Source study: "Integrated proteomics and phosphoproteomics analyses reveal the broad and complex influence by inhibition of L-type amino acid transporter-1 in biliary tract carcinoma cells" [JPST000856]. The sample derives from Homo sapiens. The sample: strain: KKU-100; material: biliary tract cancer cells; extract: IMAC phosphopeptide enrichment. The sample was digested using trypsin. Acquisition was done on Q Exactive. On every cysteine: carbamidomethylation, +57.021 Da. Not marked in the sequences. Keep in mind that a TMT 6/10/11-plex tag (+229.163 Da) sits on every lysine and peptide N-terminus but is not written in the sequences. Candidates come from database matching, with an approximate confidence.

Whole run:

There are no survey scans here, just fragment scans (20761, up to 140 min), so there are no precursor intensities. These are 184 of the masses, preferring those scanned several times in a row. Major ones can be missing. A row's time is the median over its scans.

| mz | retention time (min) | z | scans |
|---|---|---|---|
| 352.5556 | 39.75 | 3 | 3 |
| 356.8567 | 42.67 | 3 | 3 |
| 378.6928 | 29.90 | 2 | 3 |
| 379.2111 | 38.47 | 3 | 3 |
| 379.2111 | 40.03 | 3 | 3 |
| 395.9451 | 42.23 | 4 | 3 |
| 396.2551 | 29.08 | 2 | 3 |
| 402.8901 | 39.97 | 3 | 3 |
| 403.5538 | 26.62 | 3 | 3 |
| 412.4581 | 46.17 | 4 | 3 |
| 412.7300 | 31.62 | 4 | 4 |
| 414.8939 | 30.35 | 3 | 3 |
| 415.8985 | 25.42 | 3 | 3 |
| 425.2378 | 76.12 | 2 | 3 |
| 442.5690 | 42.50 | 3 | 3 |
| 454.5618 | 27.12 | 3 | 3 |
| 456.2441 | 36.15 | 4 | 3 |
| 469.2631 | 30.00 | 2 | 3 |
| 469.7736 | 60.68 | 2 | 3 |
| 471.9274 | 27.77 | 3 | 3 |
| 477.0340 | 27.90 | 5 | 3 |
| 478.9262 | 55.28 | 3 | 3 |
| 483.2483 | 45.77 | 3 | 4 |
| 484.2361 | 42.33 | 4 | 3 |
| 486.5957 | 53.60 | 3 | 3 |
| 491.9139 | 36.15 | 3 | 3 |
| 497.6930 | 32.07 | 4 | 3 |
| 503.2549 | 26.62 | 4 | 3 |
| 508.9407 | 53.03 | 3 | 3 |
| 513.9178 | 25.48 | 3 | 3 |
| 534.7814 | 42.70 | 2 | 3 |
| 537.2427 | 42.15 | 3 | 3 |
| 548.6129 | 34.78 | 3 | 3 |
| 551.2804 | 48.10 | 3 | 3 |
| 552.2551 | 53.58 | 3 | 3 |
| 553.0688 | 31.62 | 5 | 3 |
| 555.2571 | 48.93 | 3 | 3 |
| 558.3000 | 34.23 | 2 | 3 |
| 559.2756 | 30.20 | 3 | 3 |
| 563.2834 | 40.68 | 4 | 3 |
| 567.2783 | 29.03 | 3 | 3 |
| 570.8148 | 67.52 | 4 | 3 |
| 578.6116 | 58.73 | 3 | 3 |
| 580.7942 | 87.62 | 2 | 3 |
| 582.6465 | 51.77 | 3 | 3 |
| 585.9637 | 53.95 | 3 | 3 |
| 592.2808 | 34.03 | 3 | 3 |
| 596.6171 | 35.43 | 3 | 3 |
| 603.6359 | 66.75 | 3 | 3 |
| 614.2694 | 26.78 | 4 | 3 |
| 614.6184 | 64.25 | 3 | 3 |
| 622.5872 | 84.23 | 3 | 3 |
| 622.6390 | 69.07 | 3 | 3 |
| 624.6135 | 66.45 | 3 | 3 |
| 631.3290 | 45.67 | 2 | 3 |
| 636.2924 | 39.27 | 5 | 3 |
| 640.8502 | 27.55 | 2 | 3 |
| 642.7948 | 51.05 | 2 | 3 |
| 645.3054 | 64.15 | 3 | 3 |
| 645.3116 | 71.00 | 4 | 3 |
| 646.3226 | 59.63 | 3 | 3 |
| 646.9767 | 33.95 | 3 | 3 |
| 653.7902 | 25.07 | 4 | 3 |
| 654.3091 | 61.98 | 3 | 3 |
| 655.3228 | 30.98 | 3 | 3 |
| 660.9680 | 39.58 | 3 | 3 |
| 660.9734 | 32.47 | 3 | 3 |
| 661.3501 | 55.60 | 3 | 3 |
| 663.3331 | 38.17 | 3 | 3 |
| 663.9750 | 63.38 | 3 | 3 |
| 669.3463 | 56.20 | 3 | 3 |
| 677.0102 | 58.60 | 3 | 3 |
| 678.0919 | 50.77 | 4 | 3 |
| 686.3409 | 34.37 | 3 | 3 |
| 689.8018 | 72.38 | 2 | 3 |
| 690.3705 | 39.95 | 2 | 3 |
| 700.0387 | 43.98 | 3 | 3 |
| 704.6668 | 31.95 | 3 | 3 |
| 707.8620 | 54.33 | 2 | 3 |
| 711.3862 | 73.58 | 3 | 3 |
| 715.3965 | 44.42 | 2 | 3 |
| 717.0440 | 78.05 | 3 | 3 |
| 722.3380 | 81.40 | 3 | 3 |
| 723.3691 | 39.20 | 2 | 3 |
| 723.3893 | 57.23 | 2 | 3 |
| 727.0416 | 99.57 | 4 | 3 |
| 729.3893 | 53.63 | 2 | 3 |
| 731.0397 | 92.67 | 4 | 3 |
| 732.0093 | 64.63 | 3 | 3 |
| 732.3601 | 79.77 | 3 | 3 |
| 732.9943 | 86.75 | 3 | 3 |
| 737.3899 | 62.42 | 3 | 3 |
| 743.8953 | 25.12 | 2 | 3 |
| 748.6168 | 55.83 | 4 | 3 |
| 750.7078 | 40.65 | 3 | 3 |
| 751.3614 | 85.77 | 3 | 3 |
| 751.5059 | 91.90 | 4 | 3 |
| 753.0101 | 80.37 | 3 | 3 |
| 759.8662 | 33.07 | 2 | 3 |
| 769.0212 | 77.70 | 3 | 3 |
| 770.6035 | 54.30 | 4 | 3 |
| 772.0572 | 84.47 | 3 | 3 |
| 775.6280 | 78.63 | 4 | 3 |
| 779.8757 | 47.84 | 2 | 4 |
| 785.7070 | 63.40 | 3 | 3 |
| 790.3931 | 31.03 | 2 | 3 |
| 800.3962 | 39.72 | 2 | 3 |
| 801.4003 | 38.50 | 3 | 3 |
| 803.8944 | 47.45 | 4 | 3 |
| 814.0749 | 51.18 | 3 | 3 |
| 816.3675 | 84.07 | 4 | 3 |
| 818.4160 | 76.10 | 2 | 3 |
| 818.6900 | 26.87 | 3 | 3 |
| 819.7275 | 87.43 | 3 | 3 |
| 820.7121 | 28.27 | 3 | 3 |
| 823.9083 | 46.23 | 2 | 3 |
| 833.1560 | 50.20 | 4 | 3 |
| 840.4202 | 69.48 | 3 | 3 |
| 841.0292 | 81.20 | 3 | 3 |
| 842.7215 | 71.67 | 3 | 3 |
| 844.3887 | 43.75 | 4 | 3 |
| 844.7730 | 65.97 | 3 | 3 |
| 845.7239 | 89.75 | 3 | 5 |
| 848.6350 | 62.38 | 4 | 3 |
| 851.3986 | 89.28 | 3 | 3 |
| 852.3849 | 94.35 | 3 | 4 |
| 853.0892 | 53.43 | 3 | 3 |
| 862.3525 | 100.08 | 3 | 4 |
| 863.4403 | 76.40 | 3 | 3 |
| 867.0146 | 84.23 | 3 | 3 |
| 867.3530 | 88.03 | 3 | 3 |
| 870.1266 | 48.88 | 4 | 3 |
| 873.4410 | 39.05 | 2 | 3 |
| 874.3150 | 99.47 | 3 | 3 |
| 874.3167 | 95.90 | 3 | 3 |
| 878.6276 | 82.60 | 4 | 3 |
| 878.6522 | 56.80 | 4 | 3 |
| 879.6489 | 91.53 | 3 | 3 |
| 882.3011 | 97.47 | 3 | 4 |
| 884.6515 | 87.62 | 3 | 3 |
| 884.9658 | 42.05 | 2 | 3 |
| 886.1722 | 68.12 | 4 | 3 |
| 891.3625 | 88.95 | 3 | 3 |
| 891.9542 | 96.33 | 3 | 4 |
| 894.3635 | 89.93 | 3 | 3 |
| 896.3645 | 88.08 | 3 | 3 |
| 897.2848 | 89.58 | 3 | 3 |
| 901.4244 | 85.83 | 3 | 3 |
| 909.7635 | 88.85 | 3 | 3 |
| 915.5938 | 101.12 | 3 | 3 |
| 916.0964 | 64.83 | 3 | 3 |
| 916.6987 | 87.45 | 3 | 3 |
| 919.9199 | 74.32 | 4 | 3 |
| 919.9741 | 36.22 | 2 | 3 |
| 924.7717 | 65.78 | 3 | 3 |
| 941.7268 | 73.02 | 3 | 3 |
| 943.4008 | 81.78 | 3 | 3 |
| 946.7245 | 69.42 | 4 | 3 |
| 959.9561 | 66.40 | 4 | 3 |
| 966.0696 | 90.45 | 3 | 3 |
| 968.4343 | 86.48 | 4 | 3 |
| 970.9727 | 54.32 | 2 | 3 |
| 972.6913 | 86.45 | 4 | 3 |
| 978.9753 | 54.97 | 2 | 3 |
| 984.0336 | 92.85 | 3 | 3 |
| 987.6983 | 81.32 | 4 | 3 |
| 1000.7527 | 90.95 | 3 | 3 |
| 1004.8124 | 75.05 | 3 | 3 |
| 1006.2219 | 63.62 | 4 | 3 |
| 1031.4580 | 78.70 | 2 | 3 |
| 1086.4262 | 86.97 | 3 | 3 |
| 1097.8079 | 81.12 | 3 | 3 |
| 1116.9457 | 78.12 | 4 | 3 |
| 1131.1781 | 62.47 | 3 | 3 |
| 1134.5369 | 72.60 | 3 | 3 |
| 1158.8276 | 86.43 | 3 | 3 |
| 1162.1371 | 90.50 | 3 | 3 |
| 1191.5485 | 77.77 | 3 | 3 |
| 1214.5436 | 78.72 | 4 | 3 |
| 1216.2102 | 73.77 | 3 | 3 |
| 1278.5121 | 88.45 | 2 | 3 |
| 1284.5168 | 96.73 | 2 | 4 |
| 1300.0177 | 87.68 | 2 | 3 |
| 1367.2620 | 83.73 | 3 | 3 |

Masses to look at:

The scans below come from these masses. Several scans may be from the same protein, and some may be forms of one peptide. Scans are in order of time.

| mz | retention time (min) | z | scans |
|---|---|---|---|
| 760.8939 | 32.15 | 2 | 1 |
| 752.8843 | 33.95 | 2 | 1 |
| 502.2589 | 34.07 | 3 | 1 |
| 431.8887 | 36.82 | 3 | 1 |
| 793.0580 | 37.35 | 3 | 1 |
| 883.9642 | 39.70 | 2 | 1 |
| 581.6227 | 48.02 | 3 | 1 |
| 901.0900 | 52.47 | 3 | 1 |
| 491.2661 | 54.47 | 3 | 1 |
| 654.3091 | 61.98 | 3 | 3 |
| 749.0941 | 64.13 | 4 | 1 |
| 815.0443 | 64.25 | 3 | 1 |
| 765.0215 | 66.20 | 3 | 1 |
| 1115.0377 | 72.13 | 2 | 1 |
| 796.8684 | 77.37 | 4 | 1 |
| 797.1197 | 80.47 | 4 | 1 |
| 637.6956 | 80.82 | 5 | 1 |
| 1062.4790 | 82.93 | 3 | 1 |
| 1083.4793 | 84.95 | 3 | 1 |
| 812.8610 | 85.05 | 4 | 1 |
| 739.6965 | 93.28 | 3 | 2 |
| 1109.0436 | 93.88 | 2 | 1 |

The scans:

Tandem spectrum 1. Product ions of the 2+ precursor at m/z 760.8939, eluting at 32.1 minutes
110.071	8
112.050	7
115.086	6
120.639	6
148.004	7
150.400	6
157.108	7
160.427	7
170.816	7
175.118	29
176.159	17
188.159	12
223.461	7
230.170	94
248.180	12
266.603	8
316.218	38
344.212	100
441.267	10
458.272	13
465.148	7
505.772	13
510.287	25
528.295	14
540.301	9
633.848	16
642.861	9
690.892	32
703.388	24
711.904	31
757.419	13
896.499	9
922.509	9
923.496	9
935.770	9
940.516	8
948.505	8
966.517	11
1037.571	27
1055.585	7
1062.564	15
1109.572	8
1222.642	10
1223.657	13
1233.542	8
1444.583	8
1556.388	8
Peptide: NPS[Phospho]PTTRPVSR, probability 45%; alternatively NPSPTTRPVS[Phospho]R, probability 20%; alternatively NPSPT[Phospho]TRPVSR, probability 20%; alternatively NPSPTT[Phospho]RPVSR, probability 15%
Positional isomers that this scan does not fully resolve.
Matched peaks, taking the likeliest candidate:
175.118	y1
458.272	y4
344.212	b1
441.267	b2
157.108	y1-H2O
896.499	y8-NH3
540.301	y10-H3PO4^2+
510.287	b3-H3PO4
316.218	a1
711.904	precursor-H3PO4^2+
230.170	tag ion

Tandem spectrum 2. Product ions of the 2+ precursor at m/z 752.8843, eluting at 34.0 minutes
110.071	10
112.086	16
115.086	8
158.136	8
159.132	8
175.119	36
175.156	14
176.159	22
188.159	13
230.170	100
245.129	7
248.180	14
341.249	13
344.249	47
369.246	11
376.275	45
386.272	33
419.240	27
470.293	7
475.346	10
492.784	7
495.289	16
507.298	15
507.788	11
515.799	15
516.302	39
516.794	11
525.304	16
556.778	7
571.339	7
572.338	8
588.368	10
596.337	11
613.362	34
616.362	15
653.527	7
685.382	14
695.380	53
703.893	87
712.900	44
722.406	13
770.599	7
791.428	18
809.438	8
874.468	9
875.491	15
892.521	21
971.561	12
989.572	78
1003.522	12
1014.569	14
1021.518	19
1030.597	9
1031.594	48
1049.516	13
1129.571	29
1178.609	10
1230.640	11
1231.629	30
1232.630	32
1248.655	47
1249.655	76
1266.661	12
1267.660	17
Peptide: RTES[Phospho]SCVK, probability 98%
Matched peaks:
376.275	y1
475.346	y2
722.406	y4
386.272	b1
616.362	b3
791.428	y5-H3PO4
1021.518	y7-H3PO4
470.293	b2-NH3
685.382	b4-H3PO4
588.368	a3
703.893	precursor-H3PO4^2+
112.086	immonium R-NH3
230.170	tag ion

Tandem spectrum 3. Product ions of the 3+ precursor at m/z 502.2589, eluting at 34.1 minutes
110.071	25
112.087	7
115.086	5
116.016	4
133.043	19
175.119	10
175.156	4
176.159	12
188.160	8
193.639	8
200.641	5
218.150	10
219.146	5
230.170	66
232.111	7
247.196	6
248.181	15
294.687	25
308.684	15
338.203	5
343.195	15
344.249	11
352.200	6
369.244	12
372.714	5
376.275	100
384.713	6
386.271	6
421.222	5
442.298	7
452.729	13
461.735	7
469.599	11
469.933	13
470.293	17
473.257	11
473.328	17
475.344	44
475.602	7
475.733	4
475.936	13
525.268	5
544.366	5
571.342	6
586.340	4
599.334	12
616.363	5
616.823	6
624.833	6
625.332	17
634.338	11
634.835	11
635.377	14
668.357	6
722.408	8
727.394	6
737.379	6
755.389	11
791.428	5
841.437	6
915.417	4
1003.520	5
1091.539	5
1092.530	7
The same neutral mass as scan 2, at another charge and at about the same time. Recurring here: scan 2's b1, b3, y1, y2 and y4.
Peptide: RTES[Phospho]SCVK, probability 95%
Matched peaks:
376.275	y1
475.344	y2
635.377	y3
722.408	y4
386.271	b1
193.639	b1^2+
616.363	b3
308.684	b3^2+
791.428	y5-H3PO4
470.293	b2-NH3
599.334	b3-NH3
343.195	b4-H3PO4^2+
469.599	precursor-H3PO4^3+
112.087	immonium R-NH3
133.043	immonium C(cam)
230.170	tag ion
469.933	precursor-H3PO4^3+ isotope

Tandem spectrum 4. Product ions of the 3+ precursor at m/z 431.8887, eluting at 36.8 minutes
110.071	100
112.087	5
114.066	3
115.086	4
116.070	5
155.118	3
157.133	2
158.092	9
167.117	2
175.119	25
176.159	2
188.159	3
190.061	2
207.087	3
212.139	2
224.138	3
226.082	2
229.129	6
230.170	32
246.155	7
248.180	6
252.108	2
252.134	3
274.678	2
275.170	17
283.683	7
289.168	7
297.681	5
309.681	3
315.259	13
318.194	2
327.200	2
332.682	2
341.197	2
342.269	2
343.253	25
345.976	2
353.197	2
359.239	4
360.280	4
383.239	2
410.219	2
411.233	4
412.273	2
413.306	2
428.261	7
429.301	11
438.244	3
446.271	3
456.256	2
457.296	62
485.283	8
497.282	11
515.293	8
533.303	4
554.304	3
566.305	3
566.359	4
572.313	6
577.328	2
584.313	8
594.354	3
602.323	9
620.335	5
Peptide: INHSS[Phospho]SLAR, probability 45%; alternatively INHS[Phospho]SSLAR, probability 40%; alternatively INHSSS[Phospho]LAR, probability 10%
Positional isomers that this scan does not fully resolve.
Matched peaks, taking the likeliest candidate:
175.119	y1
246.155	y2
359.239	y3
446.271	y4
343.253	b1
457.296	b2
594.354	b3
297.681	b3^2+
341.197	b4^2+
158.092	y1-NH3
229.129	y2-NH3
428.261	y4-H2O
515.293	y5-H3PO4
602.323	y6-H3PO4
577.328	b3-NH3
289.168	b3-NH3^2+
332.682	b4-NH3^2+
315.259	a1
429.301	a2
566.359	a3
252.108	internal NH
110.071	immonium H
112.087	immonium R-NH3
230.170	tag ion

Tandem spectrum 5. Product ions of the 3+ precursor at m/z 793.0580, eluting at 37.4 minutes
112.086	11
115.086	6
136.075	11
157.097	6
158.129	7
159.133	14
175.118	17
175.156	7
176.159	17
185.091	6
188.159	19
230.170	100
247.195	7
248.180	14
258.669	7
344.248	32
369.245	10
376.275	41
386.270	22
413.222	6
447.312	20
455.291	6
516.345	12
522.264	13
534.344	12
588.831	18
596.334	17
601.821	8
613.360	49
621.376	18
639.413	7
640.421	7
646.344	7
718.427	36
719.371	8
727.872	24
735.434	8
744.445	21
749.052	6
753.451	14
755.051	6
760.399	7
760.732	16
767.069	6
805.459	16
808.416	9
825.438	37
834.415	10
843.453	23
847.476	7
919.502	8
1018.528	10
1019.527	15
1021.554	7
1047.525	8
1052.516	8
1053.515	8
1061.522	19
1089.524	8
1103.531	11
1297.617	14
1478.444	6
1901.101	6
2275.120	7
Peptide: RSAS[Phospho]PDYNRTNSPSSAK at M+1, probability 75%; alternatively RS[Phospho]ASPDYNRTNSPSSAK at M+1, probability 15%; alternatively RSASPDYNRT[Phospho]NSPSSAK at M+1, probability 5%
Positional isomers that this scan does not fully resolve.
Matched peaks, taking the likeliest candidate:
376.275	y1
447.312	y2
534.344	y3
621.376	y4
718.427	y5
805.459	y6
919.502	y7
588.831	y9^2+
386.270	b1
258.669	y3-H2O^2+
455.291	b2-H2O
613.360	b4-H3PO4
825.438	b6-H3PO4
413.222	b6-H3PO4^2+
516.345	a3
112.086	immonium R-NH3
136.075	immonium Y
230.170	tag ion

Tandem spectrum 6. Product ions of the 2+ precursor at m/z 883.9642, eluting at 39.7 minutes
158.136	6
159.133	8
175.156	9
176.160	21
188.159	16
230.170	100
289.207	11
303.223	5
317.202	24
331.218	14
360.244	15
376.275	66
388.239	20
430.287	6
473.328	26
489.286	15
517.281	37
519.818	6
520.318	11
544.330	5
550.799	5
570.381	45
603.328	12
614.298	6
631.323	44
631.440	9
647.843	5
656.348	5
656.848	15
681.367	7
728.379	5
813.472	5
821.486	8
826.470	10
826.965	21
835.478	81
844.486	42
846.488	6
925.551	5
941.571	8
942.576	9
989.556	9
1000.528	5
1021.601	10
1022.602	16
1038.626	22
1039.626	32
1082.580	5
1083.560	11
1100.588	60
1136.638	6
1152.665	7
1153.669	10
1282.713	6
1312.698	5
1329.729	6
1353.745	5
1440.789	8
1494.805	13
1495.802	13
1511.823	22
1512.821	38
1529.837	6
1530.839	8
Peptide: SAENPPSGS[Phospho]VRK, probability 65%; alternatively SAENPPS[Phospho]GSVRK, probability 30%
Positional isomers that this scan does not fully resolve.
Matched peaks, taking the likeliest candidate:
376.275	y1
631.440	y3
317.202	b1
388.239	b2
517.281	b3
631.323	b4
728.379	b5
941.571	y7-H3PO4
1038.626	y8-H3PO4
519.818	y8-H3PO4^2+
1152.665	y9-H3PO4
614.298	b4-NH3
289.207	a1
360.244	a2
489.286	a3
603.328	a4
230.170	tag ion
942.576	y7-H3PO4 isotope
1153.669	y9-H3PO4 isotope

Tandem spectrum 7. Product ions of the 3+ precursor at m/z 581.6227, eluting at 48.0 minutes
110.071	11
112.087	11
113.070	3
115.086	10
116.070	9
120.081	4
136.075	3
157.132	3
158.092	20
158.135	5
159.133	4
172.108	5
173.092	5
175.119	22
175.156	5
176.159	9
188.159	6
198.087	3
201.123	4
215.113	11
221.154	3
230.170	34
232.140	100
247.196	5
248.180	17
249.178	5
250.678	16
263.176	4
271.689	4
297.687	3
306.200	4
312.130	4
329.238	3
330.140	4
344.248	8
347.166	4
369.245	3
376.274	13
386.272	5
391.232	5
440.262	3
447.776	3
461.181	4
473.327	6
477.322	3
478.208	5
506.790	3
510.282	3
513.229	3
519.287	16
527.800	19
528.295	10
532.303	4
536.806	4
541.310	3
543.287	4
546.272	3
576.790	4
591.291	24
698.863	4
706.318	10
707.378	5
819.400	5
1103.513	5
Peptide: RRS[Phospho]NTLDIMDGR, probability 85%; alternatively RRSNT[Phospho]LDIMDGR, probability 10%
Positional isomers that this scan does not fully resolve.
Matched peaks, taking the likeliest candidate:
175.119	y1
232.140	y2
347.166	y3
478.208	y4
591.291	y5
706.318	y6
819.400	y7
386.272	b1
271.689	b2^2+
576.790	b7^2+
158.092	y1-NH3
215.113	y2-NH3
330.140	y3-NH3
461.181	y4-NH3
1103.513	y10-H3PO4
263.176	b2-NH3^2+
306.200	b3-H3PO4^2+
527.800	b7-H3PO4^2+
707.378	b10-H3PO4^2+
112.087	immonium R-NH3
230.170	tag ion

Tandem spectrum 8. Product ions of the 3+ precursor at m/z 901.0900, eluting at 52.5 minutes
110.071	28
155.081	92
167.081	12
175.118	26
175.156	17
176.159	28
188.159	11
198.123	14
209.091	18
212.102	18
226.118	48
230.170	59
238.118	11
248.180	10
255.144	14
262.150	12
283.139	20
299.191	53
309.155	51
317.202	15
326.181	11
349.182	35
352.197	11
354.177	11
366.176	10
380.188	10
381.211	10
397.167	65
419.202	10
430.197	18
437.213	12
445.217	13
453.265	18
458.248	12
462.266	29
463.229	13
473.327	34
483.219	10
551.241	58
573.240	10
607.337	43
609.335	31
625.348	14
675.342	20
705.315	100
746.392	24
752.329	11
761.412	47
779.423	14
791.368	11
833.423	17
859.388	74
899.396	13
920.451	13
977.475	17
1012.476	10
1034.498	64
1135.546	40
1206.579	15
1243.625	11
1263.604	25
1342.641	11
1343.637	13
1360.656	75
Peptide: S[Phospho]PGPGPGPGAGAEPGATGGSSHFISSR, probability 99%
Matched peaks:
175.118	y1
262.150	y2
349.182	y3
462.266	y4
609.335	y5
746.392	y6
833.423	y7
920.451	y8
977.475	y9
1034.498	y10
1135.546	y11
1206.579	y12
1263.604	y13
1360.656	y14
397.167	b1
551.241	b3
705.315	b5
859.388	b7
1342.641	y14-H2O
1343.637	y14-NH3
453.265	b3-H3PO4
607.337	b5-H3PO4
761.412	b7-H3PO4
1243.625	b13-H3PO4
155.081	internal PG
212.102	internal GPG
226.118	internal PGA
283.139	internal GPGA
309.155	internal PGPG
354.177	internal PGAGA
437.213	internal PGPGAG
463.229	internal PGPGPG
483.219	internal PGAGAE
110.071	immonium H
230.170	tag ion

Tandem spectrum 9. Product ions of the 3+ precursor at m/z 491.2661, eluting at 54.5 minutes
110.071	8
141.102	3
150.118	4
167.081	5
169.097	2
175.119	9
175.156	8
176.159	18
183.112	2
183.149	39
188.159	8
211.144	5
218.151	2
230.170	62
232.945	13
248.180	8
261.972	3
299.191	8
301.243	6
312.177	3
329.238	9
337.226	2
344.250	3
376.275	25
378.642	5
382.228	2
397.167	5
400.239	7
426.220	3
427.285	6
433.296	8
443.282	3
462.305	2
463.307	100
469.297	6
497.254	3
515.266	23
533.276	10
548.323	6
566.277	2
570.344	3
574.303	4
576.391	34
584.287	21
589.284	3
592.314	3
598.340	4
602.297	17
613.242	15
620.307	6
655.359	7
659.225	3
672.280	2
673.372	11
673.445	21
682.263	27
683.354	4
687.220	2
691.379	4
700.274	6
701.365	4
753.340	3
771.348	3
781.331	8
Peptide: S[Phospho]TDSVPISK, probability 95%; alternatively ST[Phospho]DSVPISK, probability 5%
Positional isomers that this scan does not fully resolve.
Matched peaks, taking the likeliest candidate:
376.275	y1
463.307	y2
576.391	y3
673.445	y4
337.226	y4^2+
397.167	b1
613.242	b3
700.274	b4
400.239	b2-H3PO4
515.266	b3-H3PO4
602.297	b4-H3PO4
682.263	b4-H2O
701.365	b5-H3PO4
781.331	b5-H2O
672.280	a4
183.149	internal PI-CO
211.144	internal PI
230.170	tag ion

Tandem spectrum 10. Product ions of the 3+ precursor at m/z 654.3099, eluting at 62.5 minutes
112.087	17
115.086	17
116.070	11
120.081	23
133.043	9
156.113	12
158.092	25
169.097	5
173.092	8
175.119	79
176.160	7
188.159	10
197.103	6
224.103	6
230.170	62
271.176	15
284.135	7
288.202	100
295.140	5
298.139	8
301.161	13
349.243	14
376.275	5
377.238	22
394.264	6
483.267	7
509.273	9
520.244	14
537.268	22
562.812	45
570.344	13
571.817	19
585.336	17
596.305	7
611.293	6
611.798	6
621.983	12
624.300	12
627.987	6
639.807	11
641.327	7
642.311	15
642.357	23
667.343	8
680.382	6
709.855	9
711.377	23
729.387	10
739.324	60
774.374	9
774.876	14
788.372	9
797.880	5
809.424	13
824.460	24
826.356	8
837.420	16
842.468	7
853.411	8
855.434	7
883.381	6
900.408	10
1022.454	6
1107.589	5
Peptide: FCSN[Deamidated]S[Phospho]GRLSGPAELR, probability 90%
Matched peaks:
175.119	y1
288.202	y2
585.336	y5
642.357	y6
729.387	y7
842.468	y8
611.798	y11^2+
377.238	b1
537.268	b2
624.300	b3
739.324	b4
158.092	y1-NH3
271.176	y2-NH3
711.377	y7-H2O
824.460	y8-H2O
562.812	y11-H3PO4^2+
611.293	b9-H3PO4^2+
639.807	b10-H3PO4^2+
788.372	b13-H3PO4^2+
349.243	a1
509.273	a2
596.305	a3
169.097	internal PA
298.139	internal PAE
112.087	immonium R-NH3
120.081	immonium F
133.043	immonium C(cam)
230.170	tag ion

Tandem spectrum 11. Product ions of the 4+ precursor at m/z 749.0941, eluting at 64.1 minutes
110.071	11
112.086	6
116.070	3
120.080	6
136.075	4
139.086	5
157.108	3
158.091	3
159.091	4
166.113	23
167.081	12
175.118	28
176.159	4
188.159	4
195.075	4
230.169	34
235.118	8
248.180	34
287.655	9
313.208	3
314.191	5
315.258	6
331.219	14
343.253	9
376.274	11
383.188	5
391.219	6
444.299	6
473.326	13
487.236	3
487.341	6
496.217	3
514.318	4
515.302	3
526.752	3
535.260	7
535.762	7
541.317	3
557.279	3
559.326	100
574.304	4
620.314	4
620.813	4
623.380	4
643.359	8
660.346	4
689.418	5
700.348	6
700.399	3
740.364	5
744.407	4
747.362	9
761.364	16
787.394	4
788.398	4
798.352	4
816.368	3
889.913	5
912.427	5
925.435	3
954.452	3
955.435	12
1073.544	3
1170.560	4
Peptide: LTDPHRAPSDTGS[Phospho]LS[Phospho]PPWDQDRR, probability 40%; alternatively LTDPHRAPSDT[Phospho]GSLS[Phospho]PPWDQDRR, probability 35%; alternatively LTDPHRAPSDT[Phospho]GS[Phospho]LSPPWDQDRR, probability 5%
Positional isomers that this scan does not fully resolve.
Matched peaks, taking the likeliest candidate:
175.118	y1
331.219	y2
166.113	y2^2+
574.304	y4
287.655	y4^2+
535.260	y8^2+
343.253	b1
444.299	b2
559.326	b3
660.346	b10^2+
157.108	y1-H2O
158.091	y1-NH3
313.208	y2-H2O
314.191	y2-NH3
557.279	y4-NH3
954.452	y7-H2O
955.435	y7-NH3
526.752	y8-NH3^2+
541.317	b3-H2O
315.258	a1
235.118	internal PH
391.219	internal PHR
496.217	internal PPWD
798.352	internal PWDQDR
110.071	immonium H
112.086	immonium R-NH3
159.091	immonium W
230.169	tag ion
535.762	y8^2+ isotope

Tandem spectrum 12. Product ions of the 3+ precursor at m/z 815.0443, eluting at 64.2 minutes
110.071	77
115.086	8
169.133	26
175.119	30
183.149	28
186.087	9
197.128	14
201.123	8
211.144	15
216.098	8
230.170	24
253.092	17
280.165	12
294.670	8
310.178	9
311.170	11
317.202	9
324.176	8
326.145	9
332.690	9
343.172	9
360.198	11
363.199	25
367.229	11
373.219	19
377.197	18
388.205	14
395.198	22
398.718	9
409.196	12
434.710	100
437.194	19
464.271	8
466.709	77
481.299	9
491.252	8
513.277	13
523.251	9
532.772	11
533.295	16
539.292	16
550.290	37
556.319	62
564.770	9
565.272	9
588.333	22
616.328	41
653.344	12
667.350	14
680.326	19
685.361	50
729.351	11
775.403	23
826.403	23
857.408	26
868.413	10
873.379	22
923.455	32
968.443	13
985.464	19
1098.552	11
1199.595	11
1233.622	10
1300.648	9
Peptide: SFS[Phospho]M[Oxidation]HDLTTIQGDEPVGQR, probability 99%
Matched peaks:
175.119	y1
360.198	y3
556.319	y5
685.361	y6
857.408	y8
985.464	y9
1098.552	y10
1199.595	y11
1300.648	y12
317.202	b1
464.271	b2
343.172	y3-NH3
539.292	y5-NH3
667.350	y6-H2O
968.443	y9-NH3
533.295	b3-H3PO4
680.326	b4-H3PO4
409.196	b5-H3PO4^2+
466.709	b6-H3PO4^2+
523.251	b7-H3PO4^2+
169.133	internal PV-CO
186.087	internal QG
197.128	internal PV
253.092	internal HD
110.071	immonium H
230.170	tag ion

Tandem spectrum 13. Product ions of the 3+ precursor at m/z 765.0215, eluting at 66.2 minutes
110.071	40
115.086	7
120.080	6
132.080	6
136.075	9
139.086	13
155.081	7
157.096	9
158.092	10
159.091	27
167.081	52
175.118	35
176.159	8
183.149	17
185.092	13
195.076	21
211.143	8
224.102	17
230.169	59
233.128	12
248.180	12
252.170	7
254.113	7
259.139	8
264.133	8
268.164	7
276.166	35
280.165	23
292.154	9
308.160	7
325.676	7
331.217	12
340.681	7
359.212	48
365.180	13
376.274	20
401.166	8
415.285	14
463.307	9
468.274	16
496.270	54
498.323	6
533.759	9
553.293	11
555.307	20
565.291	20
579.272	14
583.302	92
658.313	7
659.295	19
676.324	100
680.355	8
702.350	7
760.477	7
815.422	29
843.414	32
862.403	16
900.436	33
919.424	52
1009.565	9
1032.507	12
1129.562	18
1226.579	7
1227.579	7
Peptide: EHSPYGPS[Phospho]PLGWPSSETR, probability 99%
Matched peaks:
175.118	y1
276.166	y2
579.272	y5
676.324	y6
862.403	y7
919.424	y8
1032.507	y9
1129.562	y10
359.212	b1
496.270	b2
583.302	b3
292.154	b3^2+
680.355	b4
340.681	b4^2+
843.414	b5
900.436	b6
158.092	y1-NH3
259.139	y2-NH3
658.313	y6-H2O
659.295	y6-NH3
533.759	b8-H3PO4^2+
331.217	a1
468.274	a2
555.307	a3
815.422	a5
155.081	internal GP
157.096	internal SP-CO
167.081	internal SP-H2O
183.149	internal PL-CO
185.092	internal SP
211.143	internal PL
268.164	internal PLG
401.166	internal PSSE
110.071	immonium H
136.075	immonium Y
159.091	immonium W
230.169	tag ion

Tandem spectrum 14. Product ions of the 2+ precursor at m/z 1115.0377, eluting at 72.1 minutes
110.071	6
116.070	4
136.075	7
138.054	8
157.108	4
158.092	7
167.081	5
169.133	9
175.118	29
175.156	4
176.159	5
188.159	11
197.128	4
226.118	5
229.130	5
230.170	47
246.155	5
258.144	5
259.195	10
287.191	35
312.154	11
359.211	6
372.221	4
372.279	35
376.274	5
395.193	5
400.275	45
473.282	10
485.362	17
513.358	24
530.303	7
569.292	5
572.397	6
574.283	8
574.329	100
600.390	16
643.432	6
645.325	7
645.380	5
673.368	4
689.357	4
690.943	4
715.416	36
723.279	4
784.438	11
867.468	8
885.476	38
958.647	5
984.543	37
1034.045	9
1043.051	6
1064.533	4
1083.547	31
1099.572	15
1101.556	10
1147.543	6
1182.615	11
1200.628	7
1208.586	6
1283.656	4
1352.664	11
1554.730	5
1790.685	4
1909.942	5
Peptide: GLLSDS[Phospho]M[Oxidation]TDVPVDTGVAAR, probability 70%; alternatively GLLSDSM[Oxidation]T[Phospho]DVPVDTGVAAR, probability 25%
Positional isomers that this scan does not fully resolve.
Matched peaks, taking the likeliest candidate:
175.118	y1
246.155	y2
473.282	y5
574.329	y6
689.357	y7
885.476	y9
984.543	y10
1099.572	y11
1200.628	y12
287.191	b1
400.275	b2
513.358	b3
600.390	b4
715.416	b5
157.108	y1-H2O
158.092	y1-NH3
229.130	y2-NH3
867.468	y9-H2O
1182.615	y12-H2O
1283.656	y13-CH4SO
784.438	b6-H3PO4
1147.543	b9-H3PO4
259.195	a1
372.279	a2
485.362	a3
572.397	a4
169.133	internal VP-CO
197.128	internal VP
258.144	internal TGV
312.154	internal DVP
569.292	internal PVDTGV
230.170	tag ion

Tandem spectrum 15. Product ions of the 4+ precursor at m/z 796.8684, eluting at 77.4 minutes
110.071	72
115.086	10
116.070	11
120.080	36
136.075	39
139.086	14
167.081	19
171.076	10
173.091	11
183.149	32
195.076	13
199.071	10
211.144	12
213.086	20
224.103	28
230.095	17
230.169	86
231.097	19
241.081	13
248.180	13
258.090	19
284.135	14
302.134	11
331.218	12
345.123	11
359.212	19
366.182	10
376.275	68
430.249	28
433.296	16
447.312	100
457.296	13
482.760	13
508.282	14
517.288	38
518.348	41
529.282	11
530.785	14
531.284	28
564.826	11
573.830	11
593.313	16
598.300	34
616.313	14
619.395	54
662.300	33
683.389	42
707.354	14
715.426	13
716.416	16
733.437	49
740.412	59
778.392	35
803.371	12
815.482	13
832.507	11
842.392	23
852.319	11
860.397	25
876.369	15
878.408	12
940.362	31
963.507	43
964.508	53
Peptide: M[Oxidation]SES[Phospho]PTPCSGSSFEETEALVNTAAK, probability 65%; alternatively M[Oxidation]S[Phospho]ESPTPCSGSSFEETEALVNTAAK, probability 15%
Positional isomers that this scan does not fully resolve.
Matched peaks, taking the likeliest candidate:
376.275	y1
447.312	y2
518.348	y3
619.395	y4
733.437	y5
832.507	y6
715.426	y5-H2O
716.416	y5-NH3
815.482	y6-NH3
564.826	y9-NH3^2+
529.282	b3-CH4SO
662.300	b4-H3PO4
860.397	b6-H3PO4
940.362	b6-H2O
302.134	internal TEA
345.123	internal PCS
120.080	immonium F
230.169	tag ion

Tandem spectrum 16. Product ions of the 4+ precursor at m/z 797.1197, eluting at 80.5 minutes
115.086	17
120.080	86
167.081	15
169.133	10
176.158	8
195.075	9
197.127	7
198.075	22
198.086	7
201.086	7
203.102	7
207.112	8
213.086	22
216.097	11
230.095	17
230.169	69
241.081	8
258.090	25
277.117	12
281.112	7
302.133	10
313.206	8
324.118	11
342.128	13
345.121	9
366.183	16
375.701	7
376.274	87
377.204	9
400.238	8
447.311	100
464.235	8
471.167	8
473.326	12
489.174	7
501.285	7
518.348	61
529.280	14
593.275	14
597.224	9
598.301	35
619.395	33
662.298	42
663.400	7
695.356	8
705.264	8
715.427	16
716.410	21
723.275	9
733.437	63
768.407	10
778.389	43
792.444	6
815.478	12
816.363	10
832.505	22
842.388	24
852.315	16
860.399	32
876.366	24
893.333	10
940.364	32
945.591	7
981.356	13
Peptide: M[Oxidation]SES[Phospho]PTPCSGSSFEETEALVNTAAK at M+1, probability 95%
Matched peaks:
376.274	y1
447.311	y2
518.348	y3
619.395	y4
733.437	y5
832.505	y6
945.591	y7
377.204	b1
464.235	b2
593.275	b3
715.427	y5-H2O
716.410	y5-NH3
815.478	y6-NH3
400.238	b2-CH4SO
529.280	b3-CH4SO
662.298	b4-H3PO4
860.399	b6-H3PO4
940.364	b6-H2O
198.086	internal NT-H2O
201.086	internal EA
216.097	internal NT
230.095	internal PC-CO
258.090	internal PC
277.117	internal FE
302.133	internal TEA
345.121	internal PCS
489.174	internal PCSGS
120.080	immonium F
230.169	tag ion

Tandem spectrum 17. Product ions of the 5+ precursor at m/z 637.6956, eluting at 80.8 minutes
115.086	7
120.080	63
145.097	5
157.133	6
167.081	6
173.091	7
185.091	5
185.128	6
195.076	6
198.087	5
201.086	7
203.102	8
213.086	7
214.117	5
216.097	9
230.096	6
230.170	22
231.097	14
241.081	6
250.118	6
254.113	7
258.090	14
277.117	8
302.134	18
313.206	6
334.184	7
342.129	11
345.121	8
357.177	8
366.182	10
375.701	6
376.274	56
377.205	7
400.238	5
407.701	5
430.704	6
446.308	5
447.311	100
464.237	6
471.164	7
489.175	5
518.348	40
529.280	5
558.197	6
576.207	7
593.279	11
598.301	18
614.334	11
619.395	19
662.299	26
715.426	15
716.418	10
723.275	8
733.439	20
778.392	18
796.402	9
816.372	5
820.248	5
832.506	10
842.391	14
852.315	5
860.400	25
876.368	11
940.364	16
Peptide: M[Oxidation]SES[Phospho]PTPCSGSSFEETEALVNTAAK, probability 90%
Matched peaks:
376.274	y1
447.311	y2
518.348	y3
619.395	y4
733.439	y5
832.506	y6
377.205	b1
464.237	b2
593.279	b3
715.426	y5-H2O
716.418	y5-NH3
400.238	b2-CH4SO
529.280	b3-CH4SO
662.299	b4-H3PO4
860.400	b6-H3PO4
940.364	b6-H2O
145.097	internal TA-CO
157.133	internal AL-CO
173.091	internal TA
185.128	internal AL
198.087	internal NT-H2O
201.086	internal EA
203.102	internal ET-CO
213.086	internal ET-H2O
214.117	internal VN
216.097	internal NT
230.096	internal PC-CO
231.097	internal ET
258.090	internal PC
277.117	internal FE
302.134	internal TEA
345.121	internal PCS
489.175	internal PCSGS
576.207	internal PCSGSS
120.080	immonium F
230.170	tag ion

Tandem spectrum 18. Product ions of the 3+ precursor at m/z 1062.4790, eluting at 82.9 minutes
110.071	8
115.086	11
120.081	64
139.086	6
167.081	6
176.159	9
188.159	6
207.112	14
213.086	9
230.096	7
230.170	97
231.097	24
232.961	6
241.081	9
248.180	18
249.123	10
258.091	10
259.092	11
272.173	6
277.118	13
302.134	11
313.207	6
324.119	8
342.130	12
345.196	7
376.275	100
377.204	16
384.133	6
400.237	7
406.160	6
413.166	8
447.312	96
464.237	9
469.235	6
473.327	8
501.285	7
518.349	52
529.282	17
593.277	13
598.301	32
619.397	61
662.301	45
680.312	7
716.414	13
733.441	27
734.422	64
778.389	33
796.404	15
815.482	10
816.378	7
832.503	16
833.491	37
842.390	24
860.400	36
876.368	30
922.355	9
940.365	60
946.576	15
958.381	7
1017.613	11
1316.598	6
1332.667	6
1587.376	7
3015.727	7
Against scan 17, this peptide measures about 0.97 Da heavier. Shared peaks include scan 17's b1, b2, b3, y1, y2, y3 and y4. Moved by the same mass: that scan's y5 to 734.422, y6 to 833.491.
Peptide: M[Oxidation]SESPT[Phospho]PCSGSSFEETEALVN[Deamidated]TAAK, probability 90%
Matched peaks:
376.275	y1
447.312	y2
518.349	y3
619.397	y4
734.422	y5
833.491	y6
946.576	y7
1017.613	y8
377.204	b1
464.237	b2
593.277	b3
680.312	b4
958.381	b6
716.414	y5-H2O
815.482	y6-H2O
400.237	b2-CH4SO
529.282	b3-CH4SO
662.301	b4-H2O
860.400	b6-H3PO4
940.365	b6-H2O
213.086	internal ET-H2O
230.096	internal PC-CO
231.097	internal ET
241.081	internal EE-H2O
249.123	internal FE-CO
258.091	internal PC
259.092	internal EE
277.118	internal FE
302.134	internal TEA
406.160	internal FEE
120.081	immonium F
230.170	tag ion

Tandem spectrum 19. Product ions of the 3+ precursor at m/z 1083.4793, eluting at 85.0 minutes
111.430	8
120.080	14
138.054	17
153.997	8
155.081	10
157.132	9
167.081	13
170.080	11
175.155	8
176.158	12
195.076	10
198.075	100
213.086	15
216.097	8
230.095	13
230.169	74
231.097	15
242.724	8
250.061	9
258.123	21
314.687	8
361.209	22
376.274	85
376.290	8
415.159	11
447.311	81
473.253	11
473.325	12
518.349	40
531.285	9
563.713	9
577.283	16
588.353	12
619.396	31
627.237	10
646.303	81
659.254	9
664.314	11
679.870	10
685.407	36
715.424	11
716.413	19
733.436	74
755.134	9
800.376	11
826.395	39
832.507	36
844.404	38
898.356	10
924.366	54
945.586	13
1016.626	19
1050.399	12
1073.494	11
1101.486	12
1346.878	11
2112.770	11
Peptide: MSES[Phospho]PTPCSGS[Phospho]SFEETEALVNTAAK, probability 15%; alternatively MSES[Phospho]PTPCSGSS[Phospho]FEETEALVNTAAK, probability 15%; alternatively MSES[Phospho]PTPCSGSSFEET[Phospho]EALVNTAAK, probability 10%; alternatively MSESPT[Phospho]PCSGS[Phospho]SFEETEALVNTAAK, probability 10%
Positional isomers that this scan does not fully resolve.
Matched peaks, taking the likeliest candidate:
376.274	y1
447.311	y2
518.349	y3
619.396	y4
733.436	y5
832.507	y6
945.586	y7
1016.626	y8
361.209	b1
577.283	b3
715.424	y5-H2O
716.413	y5-NH3
679.870	y11-NH3^2+
646.303	b4-H3PO4
844.404	b6-H3PO4
924.366	b6-H2O
1101.486	b8-H3PO4
213.086	internal ET-H2O
216.097	internal NT
231.097	internal ET
120.080	immonium F
230.169	tag ion

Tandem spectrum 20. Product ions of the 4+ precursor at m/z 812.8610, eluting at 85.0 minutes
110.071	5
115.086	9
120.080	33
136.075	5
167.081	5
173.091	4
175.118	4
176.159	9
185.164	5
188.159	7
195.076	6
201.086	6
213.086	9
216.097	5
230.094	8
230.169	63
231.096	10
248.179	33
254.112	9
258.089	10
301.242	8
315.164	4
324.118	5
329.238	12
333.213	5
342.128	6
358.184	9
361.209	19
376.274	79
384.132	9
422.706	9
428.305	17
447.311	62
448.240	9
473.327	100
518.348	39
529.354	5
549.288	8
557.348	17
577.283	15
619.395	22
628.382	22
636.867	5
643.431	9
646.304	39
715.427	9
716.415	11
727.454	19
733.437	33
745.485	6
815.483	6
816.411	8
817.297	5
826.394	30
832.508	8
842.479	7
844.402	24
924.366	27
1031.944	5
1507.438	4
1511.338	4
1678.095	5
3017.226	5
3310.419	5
Peptide: MSES[Phospho]PTPCS[Phospho]GSSFEETEALVNTAAK, probability 25%; alternatively MSES[Phospho]PTPCSGS[Phospho]SFEETEALVNTAAK, probability 25%; alternatively MSES[Phospho]PTPCSGSS[Phospho]FEETEALVNTAAK, probability 25%; alternatively MSES[Phospho]PTPCSGSSFEET[Phospho]EALVNTAAK, probability 15%
Positional isomers that this scan does not fully resolve.
Matched peaks, taking the likeliest candidate:
376.274	y1
447.311	y2
518.348	y3
619.395	y4
733.437	y5
832.508	y6
361.209	b1
448.240	b2
577.283	b3
715.427	y5-H2O
716.415	y5-NH3
815.483	y6-NH3
646.304	b4-H3PO4
844.402	b6-H3PO4
924.366	b6-H2O
333.213	a1
549.288	a3
173.091	internal TA
201.086	internal EA
213.086	internal ET-H2O
216.097	internal NT
230.094	internal PC-CO
231.096	internal ET
258.089	internal PC
315.164	internal VNT
120.080	immonium F
230.169	tag ion

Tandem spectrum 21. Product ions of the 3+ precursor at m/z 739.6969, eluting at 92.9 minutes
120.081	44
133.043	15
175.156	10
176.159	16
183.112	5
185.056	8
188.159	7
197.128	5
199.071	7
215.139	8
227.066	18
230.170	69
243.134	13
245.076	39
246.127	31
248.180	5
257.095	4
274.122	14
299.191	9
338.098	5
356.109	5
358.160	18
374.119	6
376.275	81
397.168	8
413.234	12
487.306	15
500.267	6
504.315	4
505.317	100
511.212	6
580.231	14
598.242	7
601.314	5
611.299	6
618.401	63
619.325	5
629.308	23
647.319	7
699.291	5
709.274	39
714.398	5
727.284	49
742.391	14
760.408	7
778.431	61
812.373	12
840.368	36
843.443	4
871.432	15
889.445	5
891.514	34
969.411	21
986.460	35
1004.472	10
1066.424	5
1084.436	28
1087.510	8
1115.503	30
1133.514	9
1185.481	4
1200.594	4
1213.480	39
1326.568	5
Peptide: S[Phospho]NSELEDEILCLEK, probability 99%
Matched peaks:
376.275	y1
505.317	y2
618.401	y3
778.431	y4
891.514	y5
397.168	b1
511.212	b2
598.242	b3
727.284	b4
840.368	b5
969.411	b6
1084.436	b7
1213.480	b8
1326.568	b9
487.306	y2-H2O
413.234	b2-H3PO4
500.267	b3-H3PO4
580.231	b3-H2O
629.308	b4-H3PO4
709.274	b4-H2O
742.391	b5-H3PO4
871.432	b6-H3PO4
986.460	b7-H3PO4
1066.424	b7-H2O
1115.503	b8-H3PO4
699.291	a4
812.373	a5
1185.481	a8
215.139	internal EL-CO
227.066	internal ED-H2O
243.134	internal EL
245.076	internal ED
246.127	internal LC-CO
274.122	internal LC
356.109	internal EDE-H2O
358.160	internal LED
374.119	internal EDE
133.043	immonium C(cam)
230.170	tag ion

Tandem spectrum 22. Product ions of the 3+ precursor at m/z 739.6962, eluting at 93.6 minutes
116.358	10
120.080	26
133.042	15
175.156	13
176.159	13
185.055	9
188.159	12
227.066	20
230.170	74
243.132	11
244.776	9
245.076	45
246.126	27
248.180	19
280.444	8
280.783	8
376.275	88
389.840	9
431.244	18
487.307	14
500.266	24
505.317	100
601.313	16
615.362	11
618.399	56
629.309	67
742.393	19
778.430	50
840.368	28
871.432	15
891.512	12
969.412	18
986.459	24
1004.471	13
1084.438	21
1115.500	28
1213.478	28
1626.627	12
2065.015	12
The same precursor as scan 21. A modification may sit on another residue here, which would move the fragments between the two sites. Shared peaks include that scan's b6, b7, b8, y1, y2, y3, y4 and y5.
Peptide: SNS[Phospho]ELEDEILCLEK, probability 98%
Matched peaks:
376.275	y1
505.317	y2
618.399	y3
778.430	y4
891.512	y5
431.244	b2
840.368	b5
969.412	b6
1084.438	b7
1213.478	b8
487.307	y2-H2O
500.266	b3-H3PO4
629.309	b4-H3PO4
742.393	b5-H3PO4
871.432	b6-H3PO4
986.459	b7-H3PO4
1115.500	b8-H3PO4
227.066	internal ED-H2O
243.132	internal EL
245.076	internal ED
133.042	immonium C(cam)
230.170	tag ion

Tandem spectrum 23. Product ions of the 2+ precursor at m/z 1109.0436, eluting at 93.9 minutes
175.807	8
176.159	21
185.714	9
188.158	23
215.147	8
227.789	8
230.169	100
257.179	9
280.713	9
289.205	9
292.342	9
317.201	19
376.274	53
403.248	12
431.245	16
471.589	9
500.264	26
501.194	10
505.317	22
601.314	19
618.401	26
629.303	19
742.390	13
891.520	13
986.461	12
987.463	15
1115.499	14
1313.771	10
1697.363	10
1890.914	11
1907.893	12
The same neutral mass as scan 21, in a different charge state. A modification may sit on another residue here, which would move the fragments between the two sites. The peaks in common include scan 21's y1, y2, y3 and y5.
Peptide: SNS[Phospho]ELEDEILCLEK, probability 99%
Matched peaks:
376.274	y1
505.317	y2
618.401	y3
891.520	y5
317.201	b1
431.245	b2
500.264	b3-H3PO4
629.303	b4-H3PO4
742.390	b5-H3PO4
986.461	b7-H3PO4
1115.499	b8-H3PO4
289.205	a1
403.248	a2
230.169	tag ion
987.463	b7-H3PO4 isotope

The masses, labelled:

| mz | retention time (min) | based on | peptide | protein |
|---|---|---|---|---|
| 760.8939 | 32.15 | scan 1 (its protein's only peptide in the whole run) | NPS[Phospho]PTTRPVSR (site uncertain) | CIZ1 (rests on one peptide) |
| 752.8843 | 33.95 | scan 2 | RTES[Phospho]SCVK | TRIP12 |
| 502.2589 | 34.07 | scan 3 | RTES[Phospho]SCVK | TRIP12 |
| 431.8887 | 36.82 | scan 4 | INHSS[Phospho]SLAR (site uncertain) | FRYL |
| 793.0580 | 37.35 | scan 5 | RSAS[Phospho]PDYNRTNSPSSAK at M+1 (site uncertain) | TRIP12 |
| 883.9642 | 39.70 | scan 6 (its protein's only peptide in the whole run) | SAENPPSGS[Phospho]VRK (site uncertain) | MORF4L2 (rests on one peptide) |
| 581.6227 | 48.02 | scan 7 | RRS[Phospho]NTLDIMDGR (site uncertain) | FRYL |
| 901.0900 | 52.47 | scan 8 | S[Phospho]PGPGPGPGAGAEPGATGGSSHFISSR | ATAD2B |
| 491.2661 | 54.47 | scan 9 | S[Phospho]TDSVPISK (site uncertain) | TACC2 |
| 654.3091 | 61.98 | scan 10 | FCSN[Deamidated]S[Phospho]GRLSGPAELR | MIA2 |
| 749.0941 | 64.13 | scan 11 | LTDPHRAPSDTGS[Phospho]LS[Phospho]PPWDQDRR (site uncertain) | MIA2 |
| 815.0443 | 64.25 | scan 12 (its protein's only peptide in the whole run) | SFS[Phospho]M[Oxidation]HDLTTIQGDEPVGQR | REEP3 (rests on one peptide) |
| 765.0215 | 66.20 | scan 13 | EHSPYGPS[Phospho]PLGWPSSETR | MIA2 |
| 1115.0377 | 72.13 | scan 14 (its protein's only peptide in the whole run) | GLLSDS[Phospho]M[Oxidation]TDVPVDTGVAAR (site uncertain) | TPD52L2 (rests on one peptide) |
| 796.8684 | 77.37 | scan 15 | M[Oxidation]SES[Phospho]PTPCSGSSFEETEALVNTAAK (uncertain) | TACC2, if the peptide is right |
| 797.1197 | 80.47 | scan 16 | M[Oxidation]SES[Phospho]PTPCSGSSFEETEALVNTAAK at M+1 | TACC2 |
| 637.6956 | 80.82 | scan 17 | M[Oxidation]SES[Phospho]PTPCSGSSFEETEALVNTAAK | TACC2 |
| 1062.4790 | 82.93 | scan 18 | M[Oxidation]SESPT[Phospho]PCSGSSFEETEALVN[Deamidated]TAAK | TACC2 |
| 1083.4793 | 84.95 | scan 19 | MSES[Phospho]PTPCSGS[Phospho]SFEETEALVNTAAK (only a guess) | TACC2, if the peptide is right |
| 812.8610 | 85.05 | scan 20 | MSES[Phospho]PTPCS[Phospho]GSSFEETEALVNTAAK (site uncertain) | TACC2 |
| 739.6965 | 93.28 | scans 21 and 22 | S[Phospho]NSELEDEILCLEK | MIA2 (or a close relative) |
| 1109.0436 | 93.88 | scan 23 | SNS[Phospho]ELEDEILCLEK | MIA2 (or a close relative) |

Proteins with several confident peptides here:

- Scans 2, 3 and 5: 2 peptides of E3 ubiquitin-protein ligase TRIP12 (TRIP12, Q14669). These scans cover residues 74-90 and 151-158 of its 1992 residues.
- Scans 4 and 7: 2 peptides of Protein furry homolog-like (FRYL, O94915). These scans cover residues 1955-1975 of its 3013 residues.
- Scans 9, 16, 17, 18 and 20: 2 peptides of Transforming acidic coiled-coil-containing protein 2 (TACC2, O95359). These scans cover residues 2072-2080 and 2566-2590 of its 2948 residues. Scans 15 and 19 may belong here too.
- Scans 10, 11, 13, 21, 22 and 23: 4 peptides of Melanoma inhibitory activity protein 2 (MIA2, Q96PC5). These scans cover residues 745-758, 1123-1140, 1190-1212 and 1235-1249 of its 1412 residues. 1 of the peptides could also come from a close relative.